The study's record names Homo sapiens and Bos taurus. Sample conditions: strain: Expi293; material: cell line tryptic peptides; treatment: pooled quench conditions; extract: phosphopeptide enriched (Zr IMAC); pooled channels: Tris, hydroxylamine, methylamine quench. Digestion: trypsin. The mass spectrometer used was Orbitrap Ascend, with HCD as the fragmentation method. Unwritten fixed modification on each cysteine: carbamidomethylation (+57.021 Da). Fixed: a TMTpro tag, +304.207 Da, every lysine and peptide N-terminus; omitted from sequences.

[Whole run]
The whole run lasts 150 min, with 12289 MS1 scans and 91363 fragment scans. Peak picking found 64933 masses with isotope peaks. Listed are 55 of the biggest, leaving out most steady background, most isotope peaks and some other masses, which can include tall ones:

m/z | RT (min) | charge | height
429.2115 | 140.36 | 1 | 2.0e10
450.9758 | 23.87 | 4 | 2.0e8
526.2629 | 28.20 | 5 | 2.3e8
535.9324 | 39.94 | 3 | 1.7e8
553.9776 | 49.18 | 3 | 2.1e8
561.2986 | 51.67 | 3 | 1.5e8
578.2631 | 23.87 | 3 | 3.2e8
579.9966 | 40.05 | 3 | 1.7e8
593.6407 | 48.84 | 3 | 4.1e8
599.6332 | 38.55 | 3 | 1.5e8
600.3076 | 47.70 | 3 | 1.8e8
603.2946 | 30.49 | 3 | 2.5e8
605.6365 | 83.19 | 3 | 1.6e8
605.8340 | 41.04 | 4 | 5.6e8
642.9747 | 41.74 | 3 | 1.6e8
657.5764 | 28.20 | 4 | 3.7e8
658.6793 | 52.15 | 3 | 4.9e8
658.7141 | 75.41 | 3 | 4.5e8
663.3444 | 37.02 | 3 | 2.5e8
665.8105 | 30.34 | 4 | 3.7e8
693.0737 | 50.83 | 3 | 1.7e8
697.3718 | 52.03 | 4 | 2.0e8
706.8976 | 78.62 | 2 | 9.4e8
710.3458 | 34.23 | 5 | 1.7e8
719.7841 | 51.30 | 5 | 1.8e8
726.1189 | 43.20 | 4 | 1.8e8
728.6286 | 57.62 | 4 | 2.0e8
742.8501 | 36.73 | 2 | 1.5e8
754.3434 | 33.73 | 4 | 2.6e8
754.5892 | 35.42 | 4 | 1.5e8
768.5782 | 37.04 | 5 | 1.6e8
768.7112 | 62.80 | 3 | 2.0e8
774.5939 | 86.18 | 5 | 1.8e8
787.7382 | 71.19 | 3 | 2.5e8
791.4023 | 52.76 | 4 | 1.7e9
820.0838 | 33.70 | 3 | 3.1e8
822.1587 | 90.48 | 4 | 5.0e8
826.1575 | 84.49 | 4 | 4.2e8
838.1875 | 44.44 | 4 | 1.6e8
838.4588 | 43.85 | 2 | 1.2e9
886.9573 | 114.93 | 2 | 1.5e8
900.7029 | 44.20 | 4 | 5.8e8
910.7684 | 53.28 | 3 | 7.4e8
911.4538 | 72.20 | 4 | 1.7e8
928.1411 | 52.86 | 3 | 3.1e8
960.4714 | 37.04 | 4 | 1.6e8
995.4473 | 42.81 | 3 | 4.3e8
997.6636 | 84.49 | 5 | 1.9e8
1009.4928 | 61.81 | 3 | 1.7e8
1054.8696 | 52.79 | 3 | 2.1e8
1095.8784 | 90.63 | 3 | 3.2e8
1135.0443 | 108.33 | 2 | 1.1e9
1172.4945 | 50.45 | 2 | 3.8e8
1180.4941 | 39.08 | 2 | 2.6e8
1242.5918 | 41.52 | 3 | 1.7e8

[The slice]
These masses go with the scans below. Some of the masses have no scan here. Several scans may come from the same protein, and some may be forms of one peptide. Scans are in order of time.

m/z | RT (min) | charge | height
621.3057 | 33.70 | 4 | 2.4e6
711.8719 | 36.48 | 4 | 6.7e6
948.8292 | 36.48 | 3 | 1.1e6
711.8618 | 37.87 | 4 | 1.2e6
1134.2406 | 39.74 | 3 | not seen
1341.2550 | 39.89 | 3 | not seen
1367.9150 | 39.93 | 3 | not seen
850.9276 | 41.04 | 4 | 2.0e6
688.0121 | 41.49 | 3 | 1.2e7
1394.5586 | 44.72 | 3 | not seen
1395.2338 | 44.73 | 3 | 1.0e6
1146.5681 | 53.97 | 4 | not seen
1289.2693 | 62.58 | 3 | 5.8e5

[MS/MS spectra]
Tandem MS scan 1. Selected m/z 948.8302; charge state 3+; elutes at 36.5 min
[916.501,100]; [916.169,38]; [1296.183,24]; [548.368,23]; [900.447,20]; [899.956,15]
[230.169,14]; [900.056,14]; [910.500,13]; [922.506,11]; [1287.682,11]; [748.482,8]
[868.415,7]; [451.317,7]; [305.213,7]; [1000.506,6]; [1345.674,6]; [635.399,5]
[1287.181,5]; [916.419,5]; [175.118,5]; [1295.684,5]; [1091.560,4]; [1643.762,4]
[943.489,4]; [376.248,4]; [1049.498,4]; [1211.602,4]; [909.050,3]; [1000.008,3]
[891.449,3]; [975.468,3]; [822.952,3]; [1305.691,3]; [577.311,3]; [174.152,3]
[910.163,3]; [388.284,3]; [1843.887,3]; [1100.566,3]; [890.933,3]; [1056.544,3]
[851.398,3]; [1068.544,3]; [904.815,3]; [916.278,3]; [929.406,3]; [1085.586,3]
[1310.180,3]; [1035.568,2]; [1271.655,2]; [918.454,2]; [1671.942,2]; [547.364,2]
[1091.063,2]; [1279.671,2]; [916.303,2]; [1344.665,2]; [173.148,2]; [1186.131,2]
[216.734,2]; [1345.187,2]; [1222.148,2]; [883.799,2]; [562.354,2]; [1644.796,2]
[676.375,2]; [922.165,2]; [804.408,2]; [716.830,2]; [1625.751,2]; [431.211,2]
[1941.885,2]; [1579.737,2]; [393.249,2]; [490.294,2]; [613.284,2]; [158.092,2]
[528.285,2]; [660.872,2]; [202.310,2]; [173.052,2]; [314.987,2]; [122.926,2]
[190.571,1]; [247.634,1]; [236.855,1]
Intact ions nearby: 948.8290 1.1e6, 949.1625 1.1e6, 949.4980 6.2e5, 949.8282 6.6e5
Peak labels:
mz,ion
451.32,y1
548.37,y2
635.40,y3
748.48,y4
376.25,b1
490.29,b2
804.41,b5
918.45,b6
975.47,b7
1211.60,b9
1186.13,y17-98^2
900.45,b6-18
1000.01,b14-98^2
1056.54,b15-98^2
916.17,prec-98^3
305.21,cleaved tag
1000.51,b14-98^2+i
Peptide: ANGQENGHVKS[+79.9663]NGDLSPK, 99%
Source protein: MARCKS-related protein (MARCKSL1, P49006)

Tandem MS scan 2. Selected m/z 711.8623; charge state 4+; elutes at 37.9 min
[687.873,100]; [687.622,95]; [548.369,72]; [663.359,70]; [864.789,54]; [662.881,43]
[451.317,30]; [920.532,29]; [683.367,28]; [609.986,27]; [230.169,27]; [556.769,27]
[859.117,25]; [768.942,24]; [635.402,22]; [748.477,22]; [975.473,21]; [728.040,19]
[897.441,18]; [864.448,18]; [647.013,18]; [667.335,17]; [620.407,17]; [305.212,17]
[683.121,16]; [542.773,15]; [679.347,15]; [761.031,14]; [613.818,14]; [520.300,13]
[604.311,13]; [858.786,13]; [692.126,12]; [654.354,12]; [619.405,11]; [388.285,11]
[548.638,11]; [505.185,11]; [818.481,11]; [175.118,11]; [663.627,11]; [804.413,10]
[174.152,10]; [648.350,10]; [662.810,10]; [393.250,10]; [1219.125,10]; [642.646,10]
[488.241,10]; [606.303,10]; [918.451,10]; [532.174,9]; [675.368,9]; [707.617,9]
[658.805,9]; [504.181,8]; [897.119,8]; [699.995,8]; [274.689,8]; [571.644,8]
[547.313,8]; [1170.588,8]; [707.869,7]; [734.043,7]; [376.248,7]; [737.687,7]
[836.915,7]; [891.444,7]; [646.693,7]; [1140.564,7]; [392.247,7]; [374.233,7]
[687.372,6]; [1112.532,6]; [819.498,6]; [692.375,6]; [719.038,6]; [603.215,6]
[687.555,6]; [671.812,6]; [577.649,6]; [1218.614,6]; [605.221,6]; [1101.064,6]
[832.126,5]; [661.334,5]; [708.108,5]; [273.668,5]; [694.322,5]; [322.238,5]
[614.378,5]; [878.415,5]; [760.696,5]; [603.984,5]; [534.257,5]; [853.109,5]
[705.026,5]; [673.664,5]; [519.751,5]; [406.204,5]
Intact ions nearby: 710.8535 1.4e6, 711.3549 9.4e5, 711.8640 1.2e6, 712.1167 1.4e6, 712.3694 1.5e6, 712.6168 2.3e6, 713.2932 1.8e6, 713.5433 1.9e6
Same neutral mass as scan 1, in a different charge state. The peaks in common include that scan's b1, b5, b6, b7, y1, y2, y3 and y4.
Peak labels:
mz,ion
451.32,y1
548.37,y2
274.69,y2^2
635.40,y3
748.48,y4
920.53,y6
376.25,b1
547.31,b3
675.37,b4
804.41,b5
918.45,b6
975.47,b7
1112.53,b8
556.77,b8^2
606.30,b9^2
548.64,b10^3
604.31,b11^3
661.33,b13^3
1140.56,y15-18^2
897.44,b11-17^2
687.37,prec-98^4
707.62,prec-17^4
305.21,cleaved tag
707.87,prec-17^4+i
Peptide: ANGQENGHVKS[+79.9663]NGDLSPK, 90%
Source protein: MARCKS-related protein (MARCKSL1, P49006)

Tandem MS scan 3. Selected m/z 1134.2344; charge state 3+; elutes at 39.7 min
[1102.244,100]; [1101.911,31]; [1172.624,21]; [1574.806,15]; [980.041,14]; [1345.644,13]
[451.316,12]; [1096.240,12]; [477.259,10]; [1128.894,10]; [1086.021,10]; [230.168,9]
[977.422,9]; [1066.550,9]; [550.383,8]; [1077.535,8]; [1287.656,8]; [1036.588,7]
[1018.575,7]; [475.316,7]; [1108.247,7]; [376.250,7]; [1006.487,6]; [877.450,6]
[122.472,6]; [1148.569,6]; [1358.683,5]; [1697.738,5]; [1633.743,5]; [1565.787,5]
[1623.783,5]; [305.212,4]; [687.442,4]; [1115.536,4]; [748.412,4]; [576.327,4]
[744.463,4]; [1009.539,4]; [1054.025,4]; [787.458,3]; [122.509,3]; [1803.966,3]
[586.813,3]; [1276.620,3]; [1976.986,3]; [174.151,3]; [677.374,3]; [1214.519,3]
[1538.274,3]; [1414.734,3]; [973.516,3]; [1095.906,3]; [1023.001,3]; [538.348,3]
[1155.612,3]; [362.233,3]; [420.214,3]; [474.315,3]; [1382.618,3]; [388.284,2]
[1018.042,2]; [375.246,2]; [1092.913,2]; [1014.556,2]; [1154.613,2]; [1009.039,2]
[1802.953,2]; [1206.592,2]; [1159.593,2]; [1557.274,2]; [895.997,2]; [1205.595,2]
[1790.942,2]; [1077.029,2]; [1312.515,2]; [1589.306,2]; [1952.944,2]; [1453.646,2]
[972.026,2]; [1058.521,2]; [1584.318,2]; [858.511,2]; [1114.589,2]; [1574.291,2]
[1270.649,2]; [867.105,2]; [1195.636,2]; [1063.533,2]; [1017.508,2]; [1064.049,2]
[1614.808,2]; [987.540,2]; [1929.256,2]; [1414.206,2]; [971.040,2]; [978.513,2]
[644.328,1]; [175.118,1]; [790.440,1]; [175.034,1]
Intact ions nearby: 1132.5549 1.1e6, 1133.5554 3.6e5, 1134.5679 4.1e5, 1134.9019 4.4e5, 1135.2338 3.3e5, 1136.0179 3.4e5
Peak labels:
mz,ion
451.32,y1
550.38,y2
687.44,y3
744.46,y4
858.51,y5
987.54,y6
1172.62,y8
586.81,y8^2
362.23,b1
477.26,b2
576.33,b3
677.37,b4
748.41,b5
877.45,b6
1006.49,b7
1077.54,b8
1148.57,b9
1205.60,b10
1276.62,b11
1154.61,y8-18
1155.61,y8-17
971.04,y13-17^2
1345.64,b12-98
973.52,b15-98^2
1009.04,b16-98^2
305.21,cleaved tag
1009.54,b16-98^2+i
1206.59,b10+i
Peptide: GDVTAEEAAGAS[+79.9663]PAKANGQENGHVK, 99%
Source protein: MARCKS-related protein (MARCKSL1, P49006)

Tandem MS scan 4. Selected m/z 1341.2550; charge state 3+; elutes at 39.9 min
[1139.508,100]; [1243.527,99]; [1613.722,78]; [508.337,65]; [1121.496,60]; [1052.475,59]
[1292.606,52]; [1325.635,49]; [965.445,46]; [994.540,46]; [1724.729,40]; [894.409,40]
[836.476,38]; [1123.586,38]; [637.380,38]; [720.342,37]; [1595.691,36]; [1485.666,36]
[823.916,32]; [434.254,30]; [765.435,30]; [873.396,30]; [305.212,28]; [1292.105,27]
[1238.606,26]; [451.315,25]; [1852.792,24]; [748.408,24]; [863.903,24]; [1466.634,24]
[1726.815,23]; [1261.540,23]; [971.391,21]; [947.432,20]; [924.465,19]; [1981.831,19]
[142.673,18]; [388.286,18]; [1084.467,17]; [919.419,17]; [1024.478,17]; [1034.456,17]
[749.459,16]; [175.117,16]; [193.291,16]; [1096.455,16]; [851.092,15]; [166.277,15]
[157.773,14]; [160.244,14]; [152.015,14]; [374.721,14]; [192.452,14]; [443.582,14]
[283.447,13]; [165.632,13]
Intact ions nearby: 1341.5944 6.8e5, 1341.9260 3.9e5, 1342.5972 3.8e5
Peak labels:
mz,ion
451.32,y1
508.34,y2
637.38,y3
765.44,y4
836.48,y5
994.54,y7
1123.59,y8
1238.61,y9
1325.64,y10
1485.67,y11
1613.72,y13
1726.82,y14
863.90,y14^2
434.25,b1
720.34,b5
894.41,b7
965.45,b8
1052.48,b9
1139.51,b10
1466.63,b13
1595.69,b14
1724.73,b15
1852.79,b16
1981.83,b17
748.41,y4-17
919.42,y15-18^2
947.43,b8-18
1034.46,b9-18
1121.50,b10-18
1024.48,a9
305.21,cleaved tag
Peptide: EGGGDSSASSPTEEEQEQGEIGACSDEGTAQEGK, 99%
Source protein: MARCKS-related protein (MARCKSL1, P49006)

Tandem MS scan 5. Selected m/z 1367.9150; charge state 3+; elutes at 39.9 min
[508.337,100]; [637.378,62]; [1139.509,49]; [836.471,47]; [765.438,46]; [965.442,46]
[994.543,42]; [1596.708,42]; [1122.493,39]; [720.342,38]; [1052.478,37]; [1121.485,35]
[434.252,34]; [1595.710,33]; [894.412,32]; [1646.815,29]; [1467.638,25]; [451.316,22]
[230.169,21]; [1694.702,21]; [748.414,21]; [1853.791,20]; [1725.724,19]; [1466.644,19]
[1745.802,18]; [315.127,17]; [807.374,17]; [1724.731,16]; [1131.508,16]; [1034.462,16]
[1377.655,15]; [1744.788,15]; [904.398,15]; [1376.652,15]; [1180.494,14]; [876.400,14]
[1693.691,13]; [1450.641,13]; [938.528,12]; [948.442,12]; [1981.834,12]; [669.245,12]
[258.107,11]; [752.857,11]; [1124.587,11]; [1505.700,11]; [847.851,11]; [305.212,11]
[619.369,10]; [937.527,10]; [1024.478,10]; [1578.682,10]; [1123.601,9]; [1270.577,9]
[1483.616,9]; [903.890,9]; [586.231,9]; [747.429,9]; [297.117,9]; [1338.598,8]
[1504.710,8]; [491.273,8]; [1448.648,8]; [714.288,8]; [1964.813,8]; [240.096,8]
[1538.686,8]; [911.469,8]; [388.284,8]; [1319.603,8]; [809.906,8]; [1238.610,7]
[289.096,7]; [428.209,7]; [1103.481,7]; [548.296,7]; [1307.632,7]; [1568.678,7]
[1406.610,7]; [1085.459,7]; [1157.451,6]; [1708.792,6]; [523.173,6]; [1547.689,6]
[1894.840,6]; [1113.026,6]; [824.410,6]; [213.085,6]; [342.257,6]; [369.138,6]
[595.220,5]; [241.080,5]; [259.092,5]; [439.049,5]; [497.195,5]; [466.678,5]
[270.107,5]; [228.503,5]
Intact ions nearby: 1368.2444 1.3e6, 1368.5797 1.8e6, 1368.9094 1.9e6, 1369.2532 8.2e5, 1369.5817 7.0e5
Compared with scan 4, this peptide measures about 79.98 Da heavier. Shared peaks include scan 4's b17, y1, y2, y3, y4, y5, y7 and y9. Shifted by that mass, divided by the ion's charge: scan 4's y13 to 1693.69, y14^2 to 903.89.
Peak labels:
mz,ion
451.32,y1
508.34,y2
637.38,y3
765.44,y4
836.47,y5
937.53,y6
994.54,y7
1238.61,y9
1693.69,y13
903.89,y14^2
434.25,b1
491.27,b2
548.30,b3
720.34,b5
807.37,b6
894.41,b7
965.44,b8
1052.48,b9
1139.51,b10
1466.64,b13
1724.73,b15
1981.83,b17
619.37,y3-18
747.43,y4-18
748.41,y4-17
1307.63,y10-98
1538.69,y12-98
1708.79,y14-98
1180.49,y19-18^2
876.40,b7-18
1034.46,b9-18
1121.49,b10-18
1319.60,b12-18
1448.65,b13-18
1964.81,b17-17
1024.48,a9
240.10,internal EQ-18
241.08,internal EE-18
258.11,internal EQ
259.09,internal EE
289.10,internal GAC
297.12,internal EQG-18
315.13,internal EQG
428.21,internal QGEI
586.23,internal PTEEE
714.29,internal PTEEEQ
305.21,cleaved tag
904.40,y14^2+i
1122.49,b10-18+i
1467.64,b13+i
1694.70,y13+i
1725.72,b15+i
Peptide: EGGGDSSASSPTEEEQEQGEIGACS[+79.9663]DEGTAQEGK, 99%
Source protein: MARCKS-related protein (MARCKSL1, P49006)

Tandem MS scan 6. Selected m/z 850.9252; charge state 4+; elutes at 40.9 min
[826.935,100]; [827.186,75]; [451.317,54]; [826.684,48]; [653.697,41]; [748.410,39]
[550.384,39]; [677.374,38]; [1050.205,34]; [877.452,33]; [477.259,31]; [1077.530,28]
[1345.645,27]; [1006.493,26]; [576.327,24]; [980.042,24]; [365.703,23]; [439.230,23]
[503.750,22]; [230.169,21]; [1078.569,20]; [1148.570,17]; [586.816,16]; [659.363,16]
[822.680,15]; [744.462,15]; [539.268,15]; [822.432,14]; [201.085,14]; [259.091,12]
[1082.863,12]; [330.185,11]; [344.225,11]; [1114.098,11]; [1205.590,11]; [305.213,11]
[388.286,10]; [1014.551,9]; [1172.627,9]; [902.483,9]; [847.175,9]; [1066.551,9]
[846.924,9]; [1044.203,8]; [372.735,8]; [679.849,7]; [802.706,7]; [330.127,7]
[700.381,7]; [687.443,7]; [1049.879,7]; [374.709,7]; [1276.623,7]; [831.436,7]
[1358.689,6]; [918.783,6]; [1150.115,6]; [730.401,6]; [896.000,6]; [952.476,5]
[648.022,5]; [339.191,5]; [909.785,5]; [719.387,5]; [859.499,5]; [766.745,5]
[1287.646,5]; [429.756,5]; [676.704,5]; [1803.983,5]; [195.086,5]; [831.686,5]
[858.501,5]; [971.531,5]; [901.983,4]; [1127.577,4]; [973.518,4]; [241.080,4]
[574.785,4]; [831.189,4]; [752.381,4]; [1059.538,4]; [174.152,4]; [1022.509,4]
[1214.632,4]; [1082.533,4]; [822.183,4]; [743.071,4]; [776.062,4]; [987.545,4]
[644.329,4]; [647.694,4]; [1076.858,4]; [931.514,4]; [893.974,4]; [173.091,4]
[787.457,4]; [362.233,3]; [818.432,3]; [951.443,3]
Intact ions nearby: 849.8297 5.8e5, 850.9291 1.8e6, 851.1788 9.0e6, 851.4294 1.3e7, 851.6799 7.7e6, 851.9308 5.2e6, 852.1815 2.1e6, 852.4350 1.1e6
Same neutral mass as scan 3, in a different charge state. Recurring here: that scan's y1, y2, y3, y4, y5, y6, y8 and y8^2.
Peak labels:
mz,ion
451.32,y1
550.38,y2
687.44,y3
344.23,y3^2
744.46,y4
372.74,y4^2
858.50,y5
429.76,y5^2
987.55,y6
1172.63,y8
586.82,y8^2
362.23,b1
477.26,b2
576.33,b3
677.37,b4
748.41,b5
877.45,b6
1006.49,b7
1077.53,b8
1148.57,b9
1205.59,b10
1276.62,b11
1022.51,b15^2
659.36,b4-18
730.40,b5-18
1345.65,b12-98
973.52,b15-98^2
330.13,internal AEE
305.21,cleaved tag
859.50,y5+i
Peptide: GDVTAEEAAGAS[+79.9663]PAKANGQENGHVK, 99%
Source protein: MARCKS-related protein (MARCKSL1, P49006)

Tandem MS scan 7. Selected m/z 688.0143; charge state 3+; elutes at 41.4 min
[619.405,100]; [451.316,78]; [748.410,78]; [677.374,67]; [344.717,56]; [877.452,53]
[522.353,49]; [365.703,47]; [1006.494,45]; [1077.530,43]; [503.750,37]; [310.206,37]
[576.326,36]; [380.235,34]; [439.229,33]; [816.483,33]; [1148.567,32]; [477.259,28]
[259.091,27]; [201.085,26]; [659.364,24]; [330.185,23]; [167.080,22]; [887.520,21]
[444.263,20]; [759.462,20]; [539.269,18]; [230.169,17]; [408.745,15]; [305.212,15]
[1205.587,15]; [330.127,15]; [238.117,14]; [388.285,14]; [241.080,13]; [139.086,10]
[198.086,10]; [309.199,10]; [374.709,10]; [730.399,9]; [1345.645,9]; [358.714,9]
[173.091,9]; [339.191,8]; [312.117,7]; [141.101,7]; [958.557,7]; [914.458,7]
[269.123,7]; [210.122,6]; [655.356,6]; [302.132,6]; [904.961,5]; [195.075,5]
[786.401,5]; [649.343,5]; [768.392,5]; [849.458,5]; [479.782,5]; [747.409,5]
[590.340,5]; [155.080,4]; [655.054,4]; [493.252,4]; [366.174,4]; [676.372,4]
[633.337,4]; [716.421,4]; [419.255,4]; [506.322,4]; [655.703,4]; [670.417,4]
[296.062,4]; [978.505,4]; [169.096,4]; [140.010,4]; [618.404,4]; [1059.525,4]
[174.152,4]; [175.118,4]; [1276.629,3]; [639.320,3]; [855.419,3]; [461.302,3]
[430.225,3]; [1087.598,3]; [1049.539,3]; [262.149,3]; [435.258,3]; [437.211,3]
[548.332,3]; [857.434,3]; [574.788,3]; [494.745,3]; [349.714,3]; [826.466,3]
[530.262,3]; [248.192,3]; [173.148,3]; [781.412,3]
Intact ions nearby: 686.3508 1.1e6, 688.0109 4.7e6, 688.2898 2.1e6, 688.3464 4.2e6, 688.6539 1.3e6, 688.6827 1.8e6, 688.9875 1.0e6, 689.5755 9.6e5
Compared with scan 6, this peptide measures about 1338.65 Da lighter. Recurring here: that scan's b5, b6, b7, b8, b9, b10, b11 and y1.
Peak labels:
mz,ion
451.32,y1
522.35,y2
619.41,y3
310.21,y3^2
786.40,y4
857.43,y5
914.46,y6
493.25,y7^2
477.26,b2
576.33,b3
677.37,b4
748.41,b5
877.45,b6
1006.49,b7
1077.53,b8
1148.57,b9
1205.59,b10
1276.63,b11
768.39,y4-18
344.72,y4-98^2
759.46,y5-98
380.24,y5-98^2
816.48,y6-98
408.75,y6-98^2
887.52,y7-98
444.26,y7-98^2
958.56,y8-98
479.78,y8-98^2
1087.60,y9-98
659.36,b4-18
730.40,b5-18
1059.53,b8-18
1345.65,b12-98
548.33,a3
849.46,a6
978.51,a7
1049.54,a8
655.36,prec-98^3
141.10,internal PA-28
155.08,internal TA-18
169.10,internal PA
173.09,internal TA
201.09,internal AE
241.08,internal EE-18
259.09,internal EE
296.06,internal GAS[+79.9663]
302.13,internal TAE
312.12,internal AEE-18
330.13,internal AEE
305.21,cleaved tag
Peptide: GDVTAEEAAGAS[+79.9663]PAK, 99%
Source protein: MARCKS-related protein (MARCKSL1, P49006)

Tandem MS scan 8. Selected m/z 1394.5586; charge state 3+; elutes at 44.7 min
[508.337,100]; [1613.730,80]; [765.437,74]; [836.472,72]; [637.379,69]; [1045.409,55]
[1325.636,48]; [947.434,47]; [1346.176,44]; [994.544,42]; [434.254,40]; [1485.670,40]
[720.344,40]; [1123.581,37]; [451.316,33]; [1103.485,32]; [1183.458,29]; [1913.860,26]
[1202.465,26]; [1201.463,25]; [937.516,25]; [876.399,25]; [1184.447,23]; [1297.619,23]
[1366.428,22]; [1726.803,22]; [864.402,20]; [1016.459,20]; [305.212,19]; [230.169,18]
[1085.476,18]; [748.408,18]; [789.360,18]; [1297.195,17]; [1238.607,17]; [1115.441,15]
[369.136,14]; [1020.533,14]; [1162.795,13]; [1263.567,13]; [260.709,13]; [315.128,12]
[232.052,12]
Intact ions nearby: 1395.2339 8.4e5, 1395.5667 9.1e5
Compared with scan 5, this peptide measures about 79.93 Da heavier. Shared peaks include scan 5's y1, y2, y3, y4, y5, y6, y7 and y9.
Peak labels:
mz,ion
451.32,y1
508.34,y2
637.38,y3
765.44,y4
836.47,y5
937.52,y6
994.54,y7
1123.58,y8
1238.61,y9
1325.64,y10
1485.67,y11
1613.73,y13
1726.80,y14
434.25,b1
720.34,b5
1045.41,b8
748.41,y4-17
789.36,b6-98
876.40,b7-98
947.43,b8-98
1201.46,b10-98
315.13,internal EQG
305.21,cleaved tag
1202.47,b10-98+i
Peptide: EGGGDS[+79.9663]SASS[+79.9663]PTEEEQEQGEIGACSDEGTAQEGK, 55%; or EGGGDSS[+79.9663]ASS[+79.9663]PTEEEQEQGEIGACSDEGTAQEGK, 25%; or EGGGDS[+79.9663]SAS[+79.9663]SPTEEEQEQGEIGACSDEGTAQEGK, 10%
Localization is not certain.
Source protein: MARCKS-related protein (MARCKSL1, P49006)

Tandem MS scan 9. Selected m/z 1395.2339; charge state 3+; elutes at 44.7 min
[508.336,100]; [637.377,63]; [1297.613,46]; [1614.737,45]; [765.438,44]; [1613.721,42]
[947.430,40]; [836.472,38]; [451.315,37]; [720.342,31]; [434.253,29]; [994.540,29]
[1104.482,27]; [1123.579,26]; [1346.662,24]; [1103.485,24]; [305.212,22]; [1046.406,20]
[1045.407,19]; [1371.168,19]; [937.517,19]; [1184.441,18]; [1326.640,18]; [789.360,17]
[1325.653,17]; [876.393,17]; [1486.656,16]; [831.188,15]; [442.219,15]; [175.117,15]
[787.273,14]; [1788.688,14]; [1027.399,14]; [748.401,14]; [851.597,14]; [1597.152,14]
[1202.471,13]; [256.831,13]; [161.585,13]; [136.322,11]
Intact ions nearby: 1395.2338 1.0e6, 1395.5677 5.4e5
Peak labels:
mz,ion
451.32,y1
508.34,y2
637.38,y3
765.44,y4
836.47,y5
937.52,y6
994.54,y7
1123.58,y8
1613.72,y13
434.25,b1
720.34,b5
1045.41,b8
748.40,y4-17
789.36,b6-98
876.39,b7-98
947.43,b8-98
1027.40,b8-18
305.21,cleaved tag
1046.41,b8+i
1614.74,y13+i
Peptide: EGGGDS[+79.9663]SASS[+79.9663]PTEEEQEQGEIGACSDEGTAQEGK selected as M+2, 70%; or EGGGDS[+79.9663]SAS[+79.9663]SPTEEEQEQGEIGACSDEGTAQEGK selected as M+2, 10%; or EGGGDSS[+79.9663]ASS[+79.9663]PTEEEQEQGEIGACSDEGTAQEGK selected as M+2, 5%; or something else, 15%
Localization is not certain.
Source protein: MARCKS-related protein (MARCKSL1, P49006)

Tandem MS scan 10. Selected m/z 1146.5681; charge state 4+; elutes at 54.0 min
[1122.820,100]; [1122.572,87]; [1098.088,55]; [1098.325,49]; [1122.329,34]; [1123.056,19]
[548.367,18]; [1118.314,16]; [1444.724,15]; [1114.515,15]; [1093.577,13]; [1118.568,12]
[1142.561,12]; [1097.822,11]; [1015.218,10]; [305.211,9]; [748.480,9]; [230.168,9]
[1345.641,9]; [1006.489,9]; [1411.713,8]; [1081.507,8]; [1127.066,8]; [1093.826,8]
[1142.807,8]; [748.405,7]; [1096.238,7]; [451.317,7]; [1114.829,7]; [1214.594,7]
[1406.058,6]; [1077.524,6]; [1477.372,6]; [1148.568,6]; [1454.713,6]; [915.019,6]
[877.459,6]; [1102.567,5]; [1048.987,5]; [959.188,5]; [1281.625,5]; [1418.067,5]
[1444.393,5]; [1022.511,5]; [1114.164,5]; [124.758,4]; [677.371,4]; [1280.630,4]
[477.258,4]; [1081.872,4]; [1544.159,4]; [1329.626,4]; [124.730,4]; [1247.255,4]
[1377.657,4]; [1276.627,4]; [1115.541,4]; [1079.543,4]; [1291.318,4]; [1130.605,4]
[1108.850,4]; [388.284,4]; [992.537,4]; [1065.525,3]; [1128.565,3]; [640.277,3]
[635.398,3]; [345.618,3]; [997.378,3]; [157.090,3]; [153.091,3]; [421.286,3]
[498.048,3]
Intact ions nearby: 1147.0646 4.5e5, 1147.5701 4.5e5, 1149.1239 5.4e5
Compared with scan 3, this peptide measures about 1182.56 Da heavier. Shared peaks include that scan's b4, b5, b6, b7, b8, b9, b11 and y1.
Peak labels:
mz,ion
451.32,y1
548.37,y2
635.40,y3
748.48,y4
1015.22,y20^3
477.26,b2
677.37,b4
748.41,b5
877.46,b6
1006.49,b7
1077.52,b8
1148.57,b9
1276.63,b11
1022.51,b15^2
915.02,y12-98^2
1345.64,b12-98
305.21,cleaved tag
Peptide: GDVTAEEAAGAS[+79.9663]PAKANGQENGHVKS[+79.9663]NGDLSPK, 90%
Source protein: MARCKS-related protein (MARCKSL1, P49006)

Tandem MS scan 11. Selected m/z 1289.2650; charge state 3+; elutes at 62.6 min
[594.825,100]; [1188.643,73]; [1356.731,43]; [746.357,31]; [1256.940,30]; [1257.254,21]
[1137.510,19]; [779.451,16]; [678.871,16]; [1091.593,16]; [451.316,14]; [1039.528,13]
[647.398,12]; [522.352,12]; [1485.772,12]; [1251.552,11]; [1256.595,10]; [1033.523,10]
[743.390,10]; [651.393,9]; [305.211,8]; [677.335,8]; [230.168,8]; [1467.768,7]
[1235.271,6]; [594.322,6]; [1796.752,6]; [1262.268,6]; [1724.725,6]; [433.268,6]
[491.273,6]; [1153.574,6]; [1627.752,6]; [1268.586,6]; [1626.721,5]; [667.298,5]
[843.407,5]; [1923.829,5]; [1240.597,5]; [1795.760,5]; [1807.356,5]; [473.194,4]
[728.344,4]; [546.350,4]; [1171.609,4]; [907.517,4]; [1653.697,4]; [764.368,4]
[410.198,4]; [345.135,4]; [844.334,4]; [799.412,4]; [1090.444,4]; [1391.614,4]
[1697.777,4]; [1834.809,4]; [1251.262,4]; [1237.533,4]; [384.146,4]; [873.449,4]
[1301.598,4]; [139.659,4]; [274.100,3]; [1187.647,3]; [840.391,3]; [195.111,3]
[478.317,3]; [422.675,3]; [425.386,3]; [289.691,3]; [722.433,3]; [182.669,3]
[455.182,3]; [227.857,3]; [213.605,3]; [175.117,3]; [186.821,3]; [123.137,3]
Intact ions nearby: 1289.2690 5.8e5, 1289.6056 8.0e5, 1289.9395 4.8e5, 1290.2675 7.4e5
Peak labels:
mz,ion
451.32,y1
522.35,y2
651.39,y3
722.43,y4
779.45,y5
907.52,y6
1091.59,y8
1188.64,y9
594.83,y9^2
1356.73,y11
678.87,y11^2
1485.77,y12
743.39,y12^2
491.27,b2
677.34,b4
844.33,b5
1137.51,b8
1251.55,b9
1653.70,b13
1724.73,b14
1795.76,b15
1923.83,b17
1171.61,y9-17
1467.77,y12-18
746.36,b5-98
843.41,b6-98
1039.53,b8-98
1153.57,b9-98
1391.61,b11-18
1626.72,b14-98
1697.78,b15-98
1256.60,prec-98^3
195.11,internal PP
274.10,internal GTD
345.14,internal ATGD
410.20,internal PPSQ
305.21,cleaved tag
1256.94,prec-98^3+i
1796.75,b15+i
Peptide: GEGES[+79.9663]PPVNGTDEAAGATGDAIEPAPPSQGAEAK, 99%
Source protein: MARCKS-related protein (MARCKSL1, P49006)

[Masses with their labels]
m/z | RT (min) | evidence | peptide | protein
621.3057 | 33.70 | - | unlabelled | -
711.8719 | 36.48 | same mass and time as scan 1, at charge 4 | ANGQENGHVKS[+79.9663]NGDLSPK | MARCKSL1
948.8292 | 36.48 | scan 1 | ANGQENGHVKS[+79.9663]NGDLSPK | MARCKSL1
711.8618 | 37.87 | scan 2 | ANGQENGHVKS[+79.9663]NGDLSPK | MARCKSL1
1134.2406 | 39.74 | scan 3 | GDVTAEEAAGAS[+79.9663]PAKANGQENGHVK | MARCKSL1
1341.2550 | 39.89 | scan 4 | EGGGDSSASSPTEEEQEQGEIGACSDEGTAQEGK | MARCKSL1
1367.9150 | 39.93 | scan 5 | EGGGDSSASSPTEEEQEQGEIGACS[+79.9663]DEGTAQEGK | MARCKSL1
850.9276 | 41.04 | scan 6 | GDVTAEEAAGAS[+79.9663]PAKANGQENGHVK | MARCKSL1
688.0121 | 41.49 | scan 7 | GDVTAEEAAGAS[+79.9663]PAK | MARCKSL1
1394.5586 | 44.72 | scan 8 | EGGGDS[+79.9663]SASS[+79.9663]PTEEEQEQGEIGACSDEGTAQEGK (site uncertain) | MARCKSL1
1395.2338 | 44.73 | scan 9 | EGGGDS[+79.9663]SASS[+79.9663]PTEEEQEQGEIGACSDEGTAQEGK selected as M+2 (site uncertain) | MARCKSL1
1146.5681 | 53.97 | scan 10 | GDVTAEEAAGAS[+79.9663]PAKANGQENGHVKS[+79.9663]NGDLSPK | MARCKSL1
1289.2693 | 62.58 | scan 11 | GEGES[+79.9663]PPVNGTDEAAGATGDAIEPAPPSQGAEAK | MARCKSL1

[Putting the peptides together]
- Scans 1, 2, 3, 4, 5, 6, 7, 8, 9, 10 and 11: 6 peptides of MARCKS-related protein (MARCKSL1, P49006). These scans cover residues 11-77 and 111-144 of its 195 residues.